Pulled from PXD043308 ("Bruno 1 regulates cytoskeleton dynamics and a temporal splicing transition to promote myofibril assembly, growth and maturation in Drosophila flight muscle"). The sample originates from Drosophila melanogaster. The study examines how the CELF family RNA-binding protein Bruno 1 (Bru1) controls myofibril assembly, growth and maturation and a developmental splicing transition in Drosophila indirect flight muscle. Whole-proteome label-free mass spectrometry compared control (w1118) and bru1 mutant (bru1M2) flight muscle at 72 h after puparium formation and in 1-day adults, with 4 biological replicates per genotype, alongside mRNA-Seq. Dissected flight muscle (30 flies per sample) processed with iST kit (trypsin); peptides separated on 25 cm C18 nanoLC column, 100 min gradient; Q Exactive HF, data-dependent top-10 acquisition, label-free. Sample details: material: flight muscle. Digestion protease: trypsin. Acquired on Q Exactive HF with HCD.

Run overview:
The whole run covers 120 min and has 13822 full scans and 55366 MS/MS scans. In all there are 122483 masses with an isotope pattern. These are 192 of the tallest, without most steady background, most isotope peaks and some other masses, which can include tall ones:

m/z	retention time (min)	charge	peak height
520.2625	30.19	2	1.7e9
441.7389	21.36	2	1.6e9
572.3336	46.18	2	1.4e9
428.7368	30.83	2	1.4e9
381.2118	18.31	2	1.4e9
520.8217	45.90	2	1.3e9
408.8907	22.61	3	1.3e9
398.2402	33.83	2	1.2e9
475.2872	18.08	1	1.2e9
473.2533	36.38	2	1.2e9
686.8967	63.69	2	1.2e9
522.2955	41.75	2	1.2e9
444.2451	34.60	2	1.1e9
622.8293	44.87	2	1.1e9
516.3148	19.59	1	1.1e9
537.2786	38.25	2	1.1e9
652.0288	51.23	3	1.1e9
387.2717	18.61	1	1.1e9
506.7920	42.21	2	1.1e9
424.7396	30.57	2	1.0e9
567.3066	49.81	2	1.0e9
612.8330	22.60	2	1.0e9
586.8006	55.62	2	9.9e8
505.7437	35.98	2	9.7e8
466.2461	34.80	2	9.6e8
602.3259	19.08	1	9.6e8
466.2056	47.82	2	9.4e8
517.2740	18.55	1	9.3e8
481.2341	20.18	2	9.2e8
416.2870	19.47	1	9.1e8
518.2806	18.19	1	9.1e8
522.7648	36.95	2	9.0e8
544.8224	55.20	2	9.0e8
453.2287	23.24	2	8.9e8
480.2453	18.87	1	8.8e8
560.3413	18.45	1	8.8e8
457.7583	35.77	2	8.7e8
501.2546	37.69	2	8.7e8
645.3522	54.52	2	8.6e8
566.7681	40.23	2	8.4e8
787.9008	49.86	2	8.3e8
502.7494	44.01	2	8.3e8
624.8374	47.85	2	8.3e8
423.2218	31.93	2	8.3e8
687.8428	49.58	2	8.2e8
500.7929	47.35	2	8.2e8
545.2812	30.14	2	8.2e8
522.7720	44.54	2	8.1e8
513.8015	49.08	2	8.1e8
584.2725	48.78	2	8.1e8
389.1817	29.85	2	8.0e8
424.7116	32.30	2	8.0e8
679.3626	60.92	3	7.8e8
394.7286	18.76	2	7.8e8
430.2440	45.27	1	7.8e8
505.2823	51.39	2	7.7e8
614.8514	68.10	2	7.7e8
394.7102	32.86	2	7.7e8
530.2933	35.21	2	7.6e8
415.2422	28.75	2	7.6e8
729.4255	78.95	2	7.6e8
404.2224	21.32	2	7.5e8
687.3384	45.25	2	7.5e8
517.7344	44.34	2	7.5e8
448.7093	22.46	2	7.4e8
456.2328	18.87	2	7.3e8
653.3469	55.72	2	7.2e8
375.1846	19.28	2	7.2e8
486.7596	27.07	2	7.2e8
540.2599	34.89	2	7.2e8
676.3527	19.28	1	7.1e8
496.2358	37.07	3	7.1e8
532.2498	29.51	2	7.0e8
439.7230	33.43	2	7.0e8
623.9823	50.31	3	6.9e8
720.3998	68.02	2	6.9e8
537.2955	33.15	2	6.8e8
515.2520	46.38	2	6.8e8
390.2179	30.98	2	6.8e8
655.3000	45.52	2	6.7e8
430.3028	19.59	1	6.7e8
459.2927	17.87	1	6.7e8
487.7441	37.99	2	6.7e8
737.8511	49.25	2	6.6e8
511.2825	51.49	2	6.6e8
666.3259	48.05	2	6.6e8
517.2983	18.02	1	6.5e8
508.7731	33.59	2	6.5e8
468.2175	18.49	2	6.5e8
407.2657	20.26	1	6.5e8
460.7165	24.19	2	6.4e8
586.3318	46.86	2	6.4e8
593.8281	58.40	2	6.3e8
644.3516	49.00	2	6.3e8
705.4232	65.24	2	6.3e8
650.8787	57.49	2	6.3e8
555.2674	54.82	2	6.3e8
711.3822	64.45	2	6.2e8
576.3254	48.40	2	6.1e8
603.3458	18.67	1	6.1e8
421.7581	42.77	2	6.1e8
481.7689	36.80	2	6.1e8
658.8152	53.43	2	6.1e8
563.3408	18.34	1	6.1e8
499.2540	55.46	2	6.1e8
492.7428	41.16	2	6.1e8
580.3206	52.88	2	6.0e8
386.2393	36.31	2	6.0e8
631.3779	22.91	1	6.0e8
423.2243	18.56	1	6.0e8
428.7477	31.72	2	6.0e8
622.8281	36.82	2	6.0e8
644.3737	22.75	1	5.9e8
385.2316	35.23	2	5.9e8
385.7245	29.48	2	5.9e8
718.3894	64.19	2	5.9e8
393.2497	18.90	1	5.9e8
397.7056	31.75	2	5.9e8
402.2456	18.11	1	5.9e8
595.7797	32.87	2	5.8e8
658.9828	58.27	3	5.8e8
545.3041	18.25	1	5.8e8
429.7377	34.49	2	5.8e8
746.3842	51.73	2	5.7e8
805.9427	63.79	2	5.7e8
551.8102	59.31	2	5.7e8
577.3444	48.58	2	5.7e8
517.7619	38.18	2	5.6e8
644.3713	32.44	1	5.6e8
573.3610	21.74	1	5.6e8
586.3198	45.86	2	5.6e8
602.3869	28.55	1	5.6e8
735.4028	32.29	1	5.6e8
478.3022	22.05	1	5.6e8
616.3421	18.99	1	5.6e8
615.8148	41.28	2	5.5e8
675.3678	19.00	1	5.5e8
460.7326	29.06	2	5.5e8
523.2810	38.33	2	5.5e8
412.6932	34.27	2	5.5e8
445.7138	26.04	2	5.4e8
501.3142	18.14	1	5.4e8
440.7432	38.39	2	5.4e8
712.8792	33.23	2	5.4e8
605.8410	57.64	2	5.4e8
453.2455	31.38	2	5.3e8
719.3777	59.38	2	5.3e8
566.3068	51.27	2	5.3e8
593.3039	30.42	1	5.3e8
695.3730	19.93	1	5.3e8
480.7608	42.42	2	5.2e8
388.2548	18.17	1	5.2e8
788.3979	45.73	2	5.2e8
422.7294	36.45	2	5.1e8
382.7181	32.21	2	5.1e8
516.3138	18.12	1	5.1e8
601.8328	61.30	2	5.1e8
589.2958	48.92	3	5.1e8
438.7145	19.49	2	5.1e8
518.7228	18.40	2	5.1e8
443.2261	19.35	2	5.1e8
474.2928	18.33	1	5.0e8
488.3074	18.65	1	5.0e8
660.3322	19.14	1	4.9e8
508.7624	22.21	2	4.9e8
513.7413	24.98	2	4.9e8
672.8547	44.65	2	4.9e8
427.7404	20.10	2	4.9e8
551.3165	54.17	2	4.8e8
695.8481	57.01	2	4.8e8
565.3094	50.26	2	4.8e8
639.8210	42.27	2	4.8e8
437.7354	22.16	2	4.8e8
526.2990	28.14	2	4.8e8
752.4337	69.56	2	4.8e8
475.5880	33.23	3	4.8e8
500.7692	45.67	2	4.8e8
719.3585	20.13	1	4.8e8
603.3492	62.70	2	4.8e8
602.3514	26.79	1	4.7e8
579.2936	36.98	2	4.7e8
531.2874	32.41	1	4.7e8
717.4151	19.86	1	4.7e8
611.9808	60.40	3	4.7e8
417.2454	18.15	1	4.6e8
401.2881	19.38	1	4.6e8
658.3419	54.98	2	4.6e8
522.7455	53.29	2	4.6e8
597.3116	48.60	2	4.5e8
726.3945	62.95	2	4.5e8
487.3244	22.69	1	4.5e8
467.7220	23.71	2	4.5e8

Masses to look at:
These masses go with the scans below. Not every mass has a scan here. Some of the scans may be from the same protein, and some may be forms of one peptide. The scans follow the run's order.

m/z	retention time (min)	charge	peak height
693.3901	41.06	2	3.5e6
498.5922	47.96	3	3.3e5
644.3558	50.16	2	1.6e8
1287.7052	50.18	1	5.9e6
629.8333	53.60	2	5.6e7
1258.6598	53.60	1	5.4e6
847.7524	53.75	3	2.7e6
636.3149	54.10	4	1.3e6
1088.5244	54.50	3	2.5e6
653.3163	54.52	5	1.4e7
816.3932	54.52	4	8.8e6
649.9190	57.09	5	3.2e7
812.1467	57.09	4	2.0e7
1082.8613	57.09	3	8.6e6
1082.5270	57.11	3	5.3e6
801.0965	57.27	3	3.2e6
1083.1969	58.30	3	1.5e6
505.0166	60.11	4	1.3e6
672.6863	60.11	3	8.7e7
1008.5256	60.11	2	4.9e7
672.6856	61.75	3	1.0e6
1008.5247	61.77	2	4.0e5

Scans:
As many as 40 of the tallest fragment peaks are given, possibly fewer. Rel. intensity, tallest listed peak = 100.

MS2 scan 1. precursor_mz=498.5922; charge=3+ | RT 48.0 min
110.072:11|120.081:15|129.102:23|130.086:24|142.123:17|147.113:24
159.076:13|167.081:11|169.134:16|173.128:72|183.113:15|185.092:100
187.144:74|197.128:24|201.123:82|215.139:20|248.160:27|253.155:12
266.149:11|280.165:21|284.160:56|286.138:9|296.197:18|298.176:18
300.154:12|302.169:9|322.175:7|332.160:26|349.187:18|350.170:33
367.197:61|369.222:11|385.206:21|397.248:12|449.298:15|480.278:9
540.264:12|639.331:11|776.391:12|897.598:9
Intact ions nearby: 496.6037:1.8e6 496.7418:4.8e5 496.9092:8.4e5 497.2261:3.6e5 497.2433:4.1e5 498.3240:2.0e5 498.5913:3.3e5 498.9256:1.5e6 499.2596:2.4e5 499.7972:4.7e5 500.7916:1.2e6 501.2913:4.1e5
Matches:
  ITTSAMLHVYETK (prob. 99%)
Peaks accounted for: immonium H = 110.072, y1-H2O = 129.102, y1-NH3 = 130.086, y1 = 147.113, a2 = 187.144, b2-H2O = 197.128, b2 = 215.139, y2 = 248.160, b3-H2O = 298.176, b4-H2O = 385.206, y4 = 540.264, y5 = 639.331, y6 = 776.391

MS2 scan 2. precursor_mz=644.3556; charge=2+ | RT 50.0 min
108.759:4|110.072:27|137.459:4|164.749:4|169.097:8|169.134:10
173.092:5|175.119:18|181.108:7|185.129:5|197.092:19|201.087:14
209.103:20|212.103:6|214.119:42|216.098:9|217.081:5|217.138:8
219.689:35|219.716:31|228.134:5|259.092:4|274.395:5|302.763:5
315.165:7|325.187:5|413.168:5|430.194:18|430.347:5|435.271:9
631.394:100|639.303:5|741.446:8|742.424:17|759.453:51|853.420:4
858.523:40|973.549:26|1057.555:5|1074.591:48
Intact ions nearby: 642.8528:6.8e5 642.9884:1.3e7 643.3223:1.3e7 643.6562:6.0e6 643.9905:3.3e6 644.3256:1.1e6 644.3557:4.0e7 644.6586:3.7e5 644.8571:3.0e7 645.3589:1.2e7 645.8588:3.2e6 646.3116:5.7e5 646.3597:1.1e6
Matches:
  VNTDVQPVFIR (prob. 99%)
Peaks accounted for: y1 = 175.119, b2-NH3 = 197.092, b2 = 214.119, internal NT = 216.098, internal TD = 217.081, internal VQ = 228.134, b3 = 315.165, internal VQP = 325.187, b4-NH3 = 413.168, b4 = 430.194, y3 = 435.271, y5 = 631.394, y6-NH3 = 742.424, y6 = 759.453, y7 = 858.523, y8 = 973.549, y9 = 1074.591

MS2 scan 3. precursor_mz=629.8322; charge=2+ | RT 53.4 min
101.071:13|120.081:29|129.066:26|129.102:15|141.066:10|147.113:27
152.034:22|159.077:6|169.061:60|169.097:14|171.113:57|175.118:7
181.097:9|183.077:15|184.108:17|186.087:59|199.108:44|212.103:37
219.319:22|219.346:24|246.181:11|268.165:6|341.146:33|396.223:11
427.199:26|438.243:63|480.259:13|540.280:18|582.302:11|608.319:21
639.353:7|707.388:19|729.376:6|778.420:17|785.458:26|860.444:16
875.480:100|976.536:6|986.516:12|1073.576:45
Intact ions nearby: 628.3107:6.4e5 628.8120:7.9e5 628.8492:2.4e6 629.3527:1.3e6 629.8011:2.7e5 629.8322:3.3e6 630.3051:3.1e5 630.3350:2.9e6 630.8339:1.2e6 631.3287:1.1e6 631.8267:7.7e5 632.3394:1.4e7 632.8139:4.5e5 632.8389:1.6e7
Matches:
  GQPTPAVQWFK (prob. 99%)
Peaks accounted for: immonium Q = 101.071, immonium F = 120.081, y1-H2O = 129.102, y1 = 147.113, b2-NH3 = 169.061, internal PA = 169.097, internal AV = 171.113, internal PT-H2O = 181.097, b2 = 186.087, internal PT = 199.108, internal PAV = 268.165, internal PAVQ = 396.223, y7++ = 438.243, y3 = 480.259, internal PAVQW = 582.302, y4 = 608.319, y5 = 707.388, internal PAVQWF = 729.376, y6 = 778.420, y7 = 875.480, y8 = 976.536, y9 = 1073.576

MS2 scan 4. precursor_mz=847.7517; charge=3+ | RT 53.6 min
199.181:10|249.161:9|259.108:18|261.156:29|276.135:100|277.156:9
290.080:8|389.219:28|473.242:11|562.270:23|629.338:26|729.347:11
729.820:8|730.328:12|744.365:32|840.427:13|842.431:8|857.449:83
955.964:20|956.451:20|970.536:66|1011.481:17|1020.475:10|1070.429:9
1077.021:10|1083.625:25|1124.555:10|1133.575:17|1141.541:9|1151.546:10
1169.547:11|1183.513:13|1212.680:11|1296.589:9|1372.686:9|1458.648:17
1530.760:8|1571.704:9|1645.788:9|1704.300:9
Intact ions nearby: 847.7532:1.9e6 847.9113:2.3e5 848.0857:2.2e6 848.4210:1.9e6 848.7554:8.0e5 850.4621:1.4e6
Matches:
  FQIIEHQDGTC(+57.02)ELIIDRPDNK (prob. 99%)
Peaks accounted for: b2-NH3 = 259.108, y2 = 261.156, b2 = 276.135, internal C(+57.02)E = 290.080, b3 = 389.219, y4 = 473.242, y5 = 629.338, b12++ = 729.820, y6 = 744.365, y7-NH3 = 840.427, y7 = 857.449, y16++ = 955.964, y8 = 970.536, b8 = 1011.481, y17++ = 1020.475, y18++ = 1077.021, y9 = 1083.625, y19-H2O++ = 1124.555, y19++ = 1133.575, b10-H2O = 1151.546, b10 = 1169.547, y10 = 1212.680, y11 = 1372.686, b12 = 1458.648, y13 = 1530.760, b13 = 1571.704, y14 = 1645.788

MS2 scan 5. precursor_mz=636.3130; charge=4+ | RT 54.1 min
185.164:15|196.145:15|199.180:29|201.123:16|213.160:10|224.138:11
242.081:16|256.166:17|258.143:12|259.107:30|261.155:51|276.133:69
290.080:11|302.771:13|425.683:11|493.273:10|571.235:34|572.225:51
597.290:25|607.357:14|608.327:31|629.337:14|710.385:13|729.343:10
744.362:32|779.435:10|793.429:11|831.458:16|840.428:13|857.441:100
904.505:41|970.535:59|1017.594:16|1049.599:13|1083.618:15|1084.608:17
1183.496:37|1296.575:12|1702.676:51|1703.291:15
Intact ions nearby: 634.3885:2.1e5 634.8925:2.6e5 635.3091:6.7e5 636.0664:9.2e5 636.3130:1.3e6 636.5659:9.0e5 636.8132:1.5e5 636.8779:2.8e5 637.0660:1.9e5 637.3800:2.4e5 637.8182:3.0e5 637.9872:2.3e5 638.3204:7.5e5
Matches:
  FQIIEHQDGTC(+57.02)ELIIDRPDNK with an M+1 precursor (prob. 50%)
  FQIIEHQ(+0.98)DGTC(+57.02)ELIIDRPDNK (prob. 40%)
Fragments explained for the first candidate: b2-NH3 = 259.107, y2 = 261.155, b2 = 276.133, internal IIEH = 493.273, y5 = 629.337, y6 = 744.362, y7-NH3 = 840.428, y7 = 857.441, y8 = 970.535, y9 = 1083.618

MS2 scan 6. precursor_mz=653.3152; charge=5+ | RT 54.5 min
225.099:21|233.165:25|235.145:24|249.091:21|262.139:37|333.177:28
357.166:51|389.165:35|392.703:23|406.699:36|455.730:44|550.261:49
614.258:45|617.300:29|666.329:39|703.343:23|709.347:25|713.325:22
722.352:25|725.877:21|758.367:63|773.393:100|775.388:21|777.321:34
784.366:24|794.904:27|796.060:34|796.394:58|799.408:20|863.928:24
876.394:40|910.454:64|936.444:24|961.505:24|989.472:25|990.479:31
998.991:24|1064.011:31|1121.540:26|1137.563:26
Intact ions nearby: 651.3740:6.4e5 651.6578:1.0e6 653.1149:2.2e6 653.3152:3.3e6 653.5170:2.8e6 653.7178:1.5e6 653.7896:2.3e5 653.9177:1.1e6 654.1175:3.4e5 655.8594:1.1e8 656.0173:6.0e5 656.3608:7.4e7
Matches:
  M(+15.99)EISHYVLFEGQSHHIAENIHGVFHADK with an M+1 precursor (prob. 75%)
  M(+15.99)EISHYVLFEGQSHHIAEN(+0.98)IHGVFHADK (prob. 10%)
  M(+15.99)EISHYVLFEGQ(+0.98)SHHIAENIHGVFHADK (prob. 5%)
Fragments explained for the first candidate: internal SH = 225.099, a2 = 249.091, y2 = 262.139, y3 = 333.177, b6++ = 389.165, y8++ = 455.730, b5-CH4SO = 550.261, b5 = 614.258, y5 = 617.300, y18+++ = 666.329, y19+++ = 709.347, b6-CH4SO = 713.325, y13++ = 725.877, y20+++ = 758.367, y7 = 773.393, b6 = 777.321, y21+++ = 796.060, y21+++ M+1 = 796.394, b7 = 876.394, y8 = 910.454, b8 = 989.472, y18-NH3++ = 990.479, y18++ = 998.991, y10 = 1137.563

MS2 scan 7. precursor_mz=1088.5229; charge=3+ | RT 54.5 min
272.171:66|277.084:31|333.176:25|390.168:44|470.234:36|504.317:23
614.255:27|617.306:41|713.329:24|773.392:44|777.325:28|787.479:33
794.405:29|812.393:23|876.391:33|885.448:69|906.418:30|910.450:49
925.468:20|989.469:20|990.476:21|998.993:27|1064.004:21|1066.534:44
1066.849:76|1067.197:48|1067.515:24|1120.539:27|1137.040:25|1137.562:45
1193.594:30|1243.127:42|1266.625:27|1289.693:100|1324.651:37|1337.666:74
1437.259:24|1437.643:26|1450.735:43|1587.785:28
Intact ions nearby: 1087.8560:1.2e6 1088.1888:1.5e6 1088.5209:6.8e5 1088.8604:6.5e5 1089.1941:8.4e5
Matches:
  M(+15.99)EISHYVLFEGQSHHIAENIHGVFHADK with an M+2 precursor (prob. 99%)
Peaks accounted for: b2 = 277.084, y3 = 333.176, b3 = 390.168, y4 = 470.234, b5 = 614.255, y5 = 617.306, b6-CH4SO = 713.329, y7 = 773.392, b6 = 777.325, y14++ = 794.405, b7-CH4SO = 812.393, b7 = 876.391, b15++ = 906.418, y8 = 910.450, b8 = 989.469, y18-NH3++ = 990.476, y18++ = 998.993, y10-NH3 = 1120.539, y20++ = 1137.040, y10 = 1137.562, y21++ = 1193.594, y22++ = 1243.127, y11 = 1266.625, y23++ = 1324.651, y12 = 1337.666, y13 = 1450.735, y14 = 1587.785

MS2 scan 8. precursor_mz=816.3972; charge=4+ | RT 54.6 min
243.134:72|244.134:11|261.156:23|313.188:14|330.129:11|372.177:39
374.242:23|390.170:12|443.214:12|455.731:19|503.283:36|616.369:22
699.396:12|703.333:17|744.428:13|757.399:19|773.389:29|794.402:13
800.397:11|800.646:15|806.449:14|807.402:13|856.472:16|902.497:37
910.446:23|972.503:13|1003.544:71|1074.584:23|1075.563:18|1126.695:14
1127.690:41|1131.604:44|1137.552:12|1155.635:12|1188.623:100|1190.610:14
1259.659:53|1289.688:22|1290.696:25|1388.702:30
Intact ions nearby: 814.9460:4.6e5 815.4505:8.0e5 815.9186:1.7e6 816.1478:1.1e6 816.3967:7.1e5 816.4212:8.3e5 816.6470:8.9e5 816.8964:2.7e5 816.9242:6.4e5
Matches:
  M(+15.99)EISHYVLFEGQSHHIAENIHGVFHADK with an M+1 precursor (prob. 60%)
Peaks accounted for: y2-H2O = 244.134, b3 = 390.170, y8++ = 455.731, y7 = 773.389, y14++ = 794.402, y8 = 910.446

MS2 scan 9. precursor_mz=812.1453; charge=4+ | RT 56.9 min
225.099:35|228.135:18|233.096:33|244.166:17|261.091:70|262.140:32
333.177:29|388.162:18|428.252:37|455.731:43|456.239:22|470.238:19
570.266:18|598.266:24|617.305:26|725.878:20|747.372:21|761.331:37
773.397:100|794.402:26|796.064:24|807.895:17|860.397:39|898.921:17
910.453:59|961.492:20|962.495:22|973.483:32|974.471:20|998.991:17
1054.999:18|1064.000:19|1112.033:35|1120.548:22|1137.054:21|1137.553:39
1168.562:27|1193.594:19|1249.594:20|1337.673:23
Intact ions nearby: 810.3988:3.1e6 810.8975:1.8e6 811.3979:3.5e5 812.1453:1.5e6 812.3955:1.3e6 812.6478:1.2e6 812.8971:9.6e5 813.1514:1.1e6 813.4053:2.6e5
Matches:
  MEISHYVLFEGQSHHIAENIHGVFHADK (prob. 99%)
Peaks accounted for: internal SH = 225.099, internal NI = 228.135, a2 = 233.096, b2 = 261.091, y2 = 262.140, y3 = 333.177, internal SHY = 388.162, y8++ = 455.731, y4 = 470.238, b5 = 598.266, y5 = 617.305, y13++ = 725.878, b6 = 761.331, y7 = 773.397, y14++ = 794.402, y21+++ = 796.064, precursor-NH3++++ = 807.895, b7 = 860.397, y8 = 910.453, b8 = 973.483, y18++ = 998.991, b18++ = 1054.999, b9 = 1120.548, y20++ = 1137.054, y20++ M+1 = 1137.553, b20++ = 1168.562, y21++ = 1193.594, b10 = 1249.594, y12 = 1337.673

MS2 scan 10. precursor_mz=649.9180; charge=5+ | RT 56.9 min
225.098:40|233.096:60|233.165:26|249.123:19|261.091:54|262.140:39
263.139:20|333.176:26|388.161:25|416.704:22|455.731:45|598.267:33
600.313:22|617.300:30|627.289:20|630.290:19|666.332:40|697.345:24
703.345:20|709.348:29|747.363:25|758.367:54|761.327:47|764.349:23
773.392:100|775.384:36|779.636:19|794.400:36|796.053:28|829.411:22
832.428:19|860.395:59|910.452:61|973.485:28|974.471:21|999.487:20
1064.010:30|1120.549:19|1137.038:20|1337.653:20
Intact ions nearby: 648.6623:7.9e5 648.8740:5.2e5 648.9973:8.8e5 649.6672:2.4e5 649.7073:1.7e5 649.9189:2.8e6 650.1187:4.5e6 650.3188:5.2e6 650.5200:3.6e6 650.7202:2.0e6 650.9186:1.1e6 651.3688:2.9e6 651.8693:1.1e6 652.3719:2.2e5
The same neutral mass as scan 9, at another charge and at about the same time. The peaks in common include that scan's y5, y7, y8, y8++, y12, y14++, y20++ and y21+++.
Matches:
  MEISHYVLFEGQSHHIAENIHGVFHADK (prob. 99%)
Peaks accounted for: internal SH = 225.098, a2 = 233.096, b2 = 261.091, y2 = 262.140, internal YV = 263.139, y3 = 333.176, internal SHY = 388.161, y8++ = 455.731, b5 = 598.267, y5 = 617.300, y18+++ = 666.332, y19+++ = 709.348, y20+++ = 758.367, b6 = 761.327, y7 = 773.392, y14++ = 794.400, y21+++ = 796.053, b7 = 860.395, y8 = 910.452, b8 = 973.485, b9 = 1120.549, y20++ = 1137.038, y12 = 1337.653

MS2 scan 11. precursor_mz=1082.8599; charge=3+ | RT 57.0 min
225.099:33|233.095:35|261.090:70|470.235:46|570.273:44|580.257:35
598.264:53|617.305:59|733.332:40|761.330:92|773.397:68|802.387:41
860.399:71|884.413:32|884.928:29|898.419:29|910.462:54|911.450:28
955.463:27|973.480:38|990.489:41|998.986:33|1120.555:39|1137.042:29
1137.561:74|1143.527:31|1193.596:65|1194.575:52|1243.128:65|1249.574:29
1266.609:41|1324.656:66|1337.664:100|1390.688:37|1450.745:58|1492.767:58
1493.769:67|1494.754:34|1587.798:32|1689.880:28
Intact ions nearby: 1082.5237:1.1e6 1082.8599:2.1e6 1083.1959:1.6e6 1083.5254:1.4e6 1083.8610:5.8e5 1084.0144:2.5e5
Matches:
  MEISHYVLFEGQSHHIAENIHGVFHADK with an M+1 precursor (prob. 99%)
Peaks accounted for: internal SH = 225.099, a2 = 233.095, b2 = 261.090, y4 = 470.235, a5 = 570.273, b5-H2O = 580.257, b5 = 598.264, y5 = 617.305, a6 = 733.332, b6 = 761.330, y7 = 773.397, b7 = 860.399, b15++ = 898.419, y8 = 910.462, b8-H2O = 955.463, b8 = 973.480, b17++ = 990.489, y18++ = 998.986, b9 = 1120.555, y20++ = 1137.042, y10 = 1137.561, y21++ = 1193.596, y22++ = 1243.128, b10 = 1249.574, y11 = 1266.609, y23++ = 1324.656, y12 = 1337.664, y13 = 1450.745, y14 = 1587.798

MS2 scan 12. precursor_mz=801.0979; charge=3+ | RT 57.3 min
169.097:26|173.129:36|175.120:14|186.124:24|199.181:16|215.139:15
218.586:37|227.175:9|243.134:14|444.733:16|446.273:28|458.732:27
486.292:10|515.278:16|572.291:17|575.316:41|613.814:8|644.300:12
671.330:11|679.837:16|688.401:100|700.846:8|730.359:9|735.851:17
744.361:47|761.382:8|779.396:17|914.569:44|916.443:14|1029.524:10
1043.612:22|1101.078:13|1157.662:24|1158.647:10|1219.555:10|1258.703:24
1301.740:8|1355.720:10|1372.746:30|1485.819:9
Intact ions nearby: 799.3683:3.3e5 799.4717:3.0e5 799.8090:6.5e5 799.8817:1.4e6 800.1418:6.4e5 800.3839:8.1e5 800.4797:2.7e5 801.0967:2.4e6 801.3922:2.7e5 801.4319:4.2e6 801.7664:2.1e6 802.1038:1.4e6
Matches:
  SLK(+57.02)ETYHLNTNELILETAVR (prob. 60%)
  SLKE(+57.02)TYHLNTNELILETAVR (prob. 10%)
Fragments explained for the first candidate: a2 = 173.129, y1 = 175.120, internal LI-CO = 199.181, internal EL-CO = 215.139, internal LI = 227.175, internal EL = 243.134, y4 = 446.273, b7++ = 458.732, b4 = 515.278, b9++ = 572.291, y5 = 575.316, b10-H2O++ = 613.814, b11-NH3++ = 671.330, b11++ = 679.837, y6 = 688.401, b12-NH3++ = 735.851, b12++ = 744.361, b6-H2O = 761.382, b6 = 779.396, y8 = 914.569, y9 = 1043.612, y18++ = 1101.078, y10 = 1157.662, y11 = 1258.703, y12-NH3 = 1355.720, y12 = 1372.746, y13 = 1485.819

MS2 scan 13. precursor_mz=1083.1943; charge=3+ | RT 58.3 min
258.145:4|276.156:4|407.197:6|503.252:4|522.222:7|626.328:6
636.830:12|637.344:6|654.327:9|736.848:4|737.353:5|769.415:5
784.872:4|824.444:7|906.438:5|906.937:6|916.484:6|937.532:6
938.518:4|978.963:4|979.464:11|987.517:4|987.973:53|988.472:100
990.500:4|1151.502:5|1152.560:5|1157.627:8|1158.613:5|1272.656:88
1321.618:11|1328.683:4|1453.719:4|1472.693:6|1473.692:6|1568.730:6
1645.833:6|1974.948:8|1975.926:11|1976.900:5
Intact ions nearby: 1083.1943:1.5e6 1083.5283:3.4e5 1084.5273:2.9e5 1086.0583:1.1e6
Matches:
  MEISHYVLFEGQSHHIAENIHGVFHADK with an M+2 precursor (prob. 20%)
  NGINYYLSVQVMAMDKEAYNTTHLSKTR (prob. 10%)
Fragments explained for the first candidate: y16++ = 906.438, y16++ M+1 = 906.937

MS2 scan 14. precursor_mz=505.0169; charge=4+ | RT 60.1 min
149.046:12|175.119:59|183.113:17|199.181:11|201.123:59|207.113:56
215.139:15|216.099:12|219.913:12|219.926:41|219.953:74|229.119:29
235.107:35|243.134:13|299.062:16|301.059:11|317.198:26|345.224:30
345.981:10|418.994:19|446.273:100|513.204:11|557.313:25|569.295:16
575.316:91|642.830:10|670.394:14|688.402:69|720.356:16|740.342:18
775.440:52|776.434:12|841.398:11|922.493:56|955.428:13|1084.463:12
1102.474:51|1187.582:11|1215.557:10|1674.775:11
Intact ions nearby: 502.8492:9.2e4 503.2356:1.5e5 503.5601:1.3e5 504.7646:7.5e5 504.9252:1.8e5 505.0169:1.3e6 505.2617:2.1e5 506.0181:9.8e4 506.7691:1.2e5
Matches:
  ETYHLNTNELILETAVR with an M+1 precursor (prob. 90%)
Peaks accounted for: y1 = 175.119, internal EL-CO = 215.139, internal NT = 216.099, internal EL = 243.134, y3 = 345.224, y4 = 446.273, b4-H2O = 513.204, y5-H2O = 557.313, y5 = 575.316, y6-H2O = 670.394, y6 = 688.402, b6-H2O = 740.342, b8-H2O = 955.428, b9-H2O = 1084.463, b9 = 1102.474, b10 = 1215.557

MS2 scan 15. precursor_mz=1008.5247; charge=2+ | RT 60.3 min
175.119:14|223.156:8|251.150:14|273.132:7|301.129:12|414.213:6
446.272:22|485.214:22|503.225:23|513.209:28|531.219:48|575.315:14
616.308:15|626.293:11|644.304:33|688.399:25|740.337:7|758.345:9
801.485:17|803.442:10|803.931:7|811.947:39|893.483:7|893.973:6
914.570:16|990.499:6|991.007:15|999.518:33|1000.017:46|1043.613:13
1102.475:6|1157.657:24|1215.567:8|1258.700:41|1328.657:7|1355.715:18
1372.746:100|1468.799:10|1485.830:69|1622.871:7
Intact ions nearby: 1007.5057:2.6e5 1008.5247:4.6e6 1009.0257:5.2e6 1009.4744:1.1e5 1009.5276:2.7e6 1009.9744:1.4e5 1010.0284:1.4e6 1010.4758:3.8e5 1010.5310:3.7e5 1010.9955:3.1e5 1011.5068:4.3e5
Matches:
  ETYHLNTNELILETAVR (prob. 99%)
Peaks accounted for: y1 = 175.119, internal HL-CO = 223.156, internal HL = 251.150, internal YH-CO = 273.132, internal YH = 301.129, internal YHL = 414.213, y4 = 446.272, a4 = 503.225, b4-H2O = 513.209, b4 = 531.219, y5 = 575.315, a5 = 616.308, b5-H2O = 626.293, b5 = 644.304, y6 = 688.399, b6-H2O = 740.337, b6 = 758.345, y7 = 801.485, y14-NH3++ = 803.442, y14++ = 811.947, y15++ = 893.483, y8 = 914.570, precursor-H2O++ = 999.518, precursor-NH3++ = 1000.017, y9 = 1043.613, b9 = 1102.475, y10 = 1157.657, b10 = 1215.567, y11 = 1258.700, b11 = 1328.657, y12-NH3 = 1355.715, y12 = 1372.746, y13-NH3 = 1468.799, y13 = 1485.830, y14 = 1622.871

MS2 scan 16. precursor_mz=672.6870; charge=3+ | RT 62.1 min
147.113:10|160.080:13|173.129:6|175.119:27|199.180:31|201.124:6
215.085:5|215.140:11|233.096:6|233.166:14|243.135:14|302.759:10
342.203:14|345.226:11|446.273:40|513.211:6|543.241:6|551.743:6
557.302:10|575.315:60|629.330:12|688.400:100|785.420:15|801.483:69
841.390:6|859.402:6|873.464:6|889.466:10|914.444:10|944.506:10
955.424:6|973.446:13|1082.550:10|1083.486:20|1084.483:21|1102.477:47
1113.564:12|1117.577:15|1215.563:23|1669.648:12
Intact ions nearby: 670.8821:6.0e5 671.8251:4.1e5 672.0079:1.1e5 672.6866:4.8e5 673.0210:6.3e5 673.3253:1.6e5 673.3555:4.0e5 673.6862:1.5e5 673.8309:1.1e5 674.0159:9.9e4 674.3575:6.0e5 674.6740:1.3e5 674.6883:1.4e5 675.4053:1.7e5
The same neutral mass as scan 15, in a different charge state, but 2 min later. Shared peaks include scan 15's b9, b10, y1, y4, y5, y6 and y7.
Matches:
  ETYHLNTNELILETAVR (prob. 99%)
Peaks accounted for: y1 = 175.119, internal EL-CO = 215.140, internal EL = 243.135, y3 = 345.226, y4 = 446.273, b4-H2O = 513.211, b9++ = 551.743, y5-H2O = 557.302, y5 = 575.315, y6 = 688.400, y7 = 801.483, b7-H2O = 841.390, b7 = 859.402, b8-H2O = 955.424, b8 = 973.446, b9 = 1102.477, b10 = 1215.563

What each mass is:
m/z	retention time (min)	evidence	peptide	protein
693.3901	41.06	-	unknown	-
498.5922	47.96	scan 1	ITTSAMLHVYETK	Strn-Mlck
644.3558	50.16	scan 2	VNTDVQPVFIR	Strn-Mlck
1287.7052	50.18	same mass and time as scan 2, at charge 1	VNTDVQPVFIR	Strn-Mlck
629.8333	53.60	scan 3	GQPTPAVQWFK	Strn-Mlck
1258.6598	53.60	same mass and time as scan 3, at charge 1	GQPTPAVQWFK	Strn-Mlck
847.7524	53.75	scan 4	FQIIEHQDGTC(+57.02)ELIIDRPDNK	Strn-Mlck
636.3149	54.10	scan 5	FQIIEHQDGTC(+57.02)ELIIDRPDNK with an M+1 precursor (uncertain)	Strn-Mlck
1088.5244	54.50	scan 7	M(+15.99)EISHYVLFEGQSHHIAENIHGVFHADK with an M+2 precursor	Strn-Mlck
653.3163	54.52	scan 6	M(+15.99)EISHYVLFEGQSHHIAENIHGVFHADK with an M+1 precursor (uncertain)	Strn-Mlck
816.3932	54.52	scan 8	M(+15.99)EISHYVLFEGQSHHIAENIHGVFHADK with an M+1 precursor (uncertain)	Strn-Mlck, if the peptide is right
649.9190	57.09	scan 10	MEISHYVLFEGQSHHIAENIHGVFHADK	Strn-Mlck
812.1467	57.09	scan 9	MEISHYVLFEGQSHHIAENIHGVFHADK	Strn-Mlck
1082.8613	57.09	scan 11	MEISHYVLFEGQSHHIAENIHGVFHADK with an M+1 precursor	Strn-Mlck
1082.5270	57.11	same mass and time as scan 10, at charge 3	MEISHYVLFEGQSHHIAENIHGVFHADK	Strn-Mlck
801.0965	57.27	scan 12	SLK(+57.02)ETYHLNTNELILETAVR (uncertain)	Strn-Mlck, if the peptide is right
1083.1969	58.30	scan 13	MEISHYVLFEGQSHHIAENIHGVFHADK with an M+2 precursor (only a guess)	Strn-Mlck, if the peptide is right
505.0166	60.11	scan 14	ETYHLNTNELILETAVR with an M+1 precursor	Strn-Mlck
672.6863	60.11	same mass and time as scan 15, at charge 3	ETYHLNTNELILETAVR	Strn-Mlck
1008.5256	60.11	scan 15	ETYHLNTNELILETAVR	Strn-Mlck
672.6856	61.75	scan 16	ETYHLNTNELILETAVR	Strn-Mlck
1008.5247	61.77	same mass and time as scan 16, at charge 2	ETYHLNTNELILETAVR	Strn-Mlck

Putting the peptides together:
- Scans 1, 2, 3, 4, 5, 6, 7, 9, 10, 11, 14, 15 and 16: 6 peptides of Stretchin-Mlck, isoform R (Strn-Mlck, A1ZA73). These scans cover residues 1049-1072, 1076-1103, 1114-1134 and 1150-1177 of its 1918 residues. Scans 8, 12 and 13 may belong here too.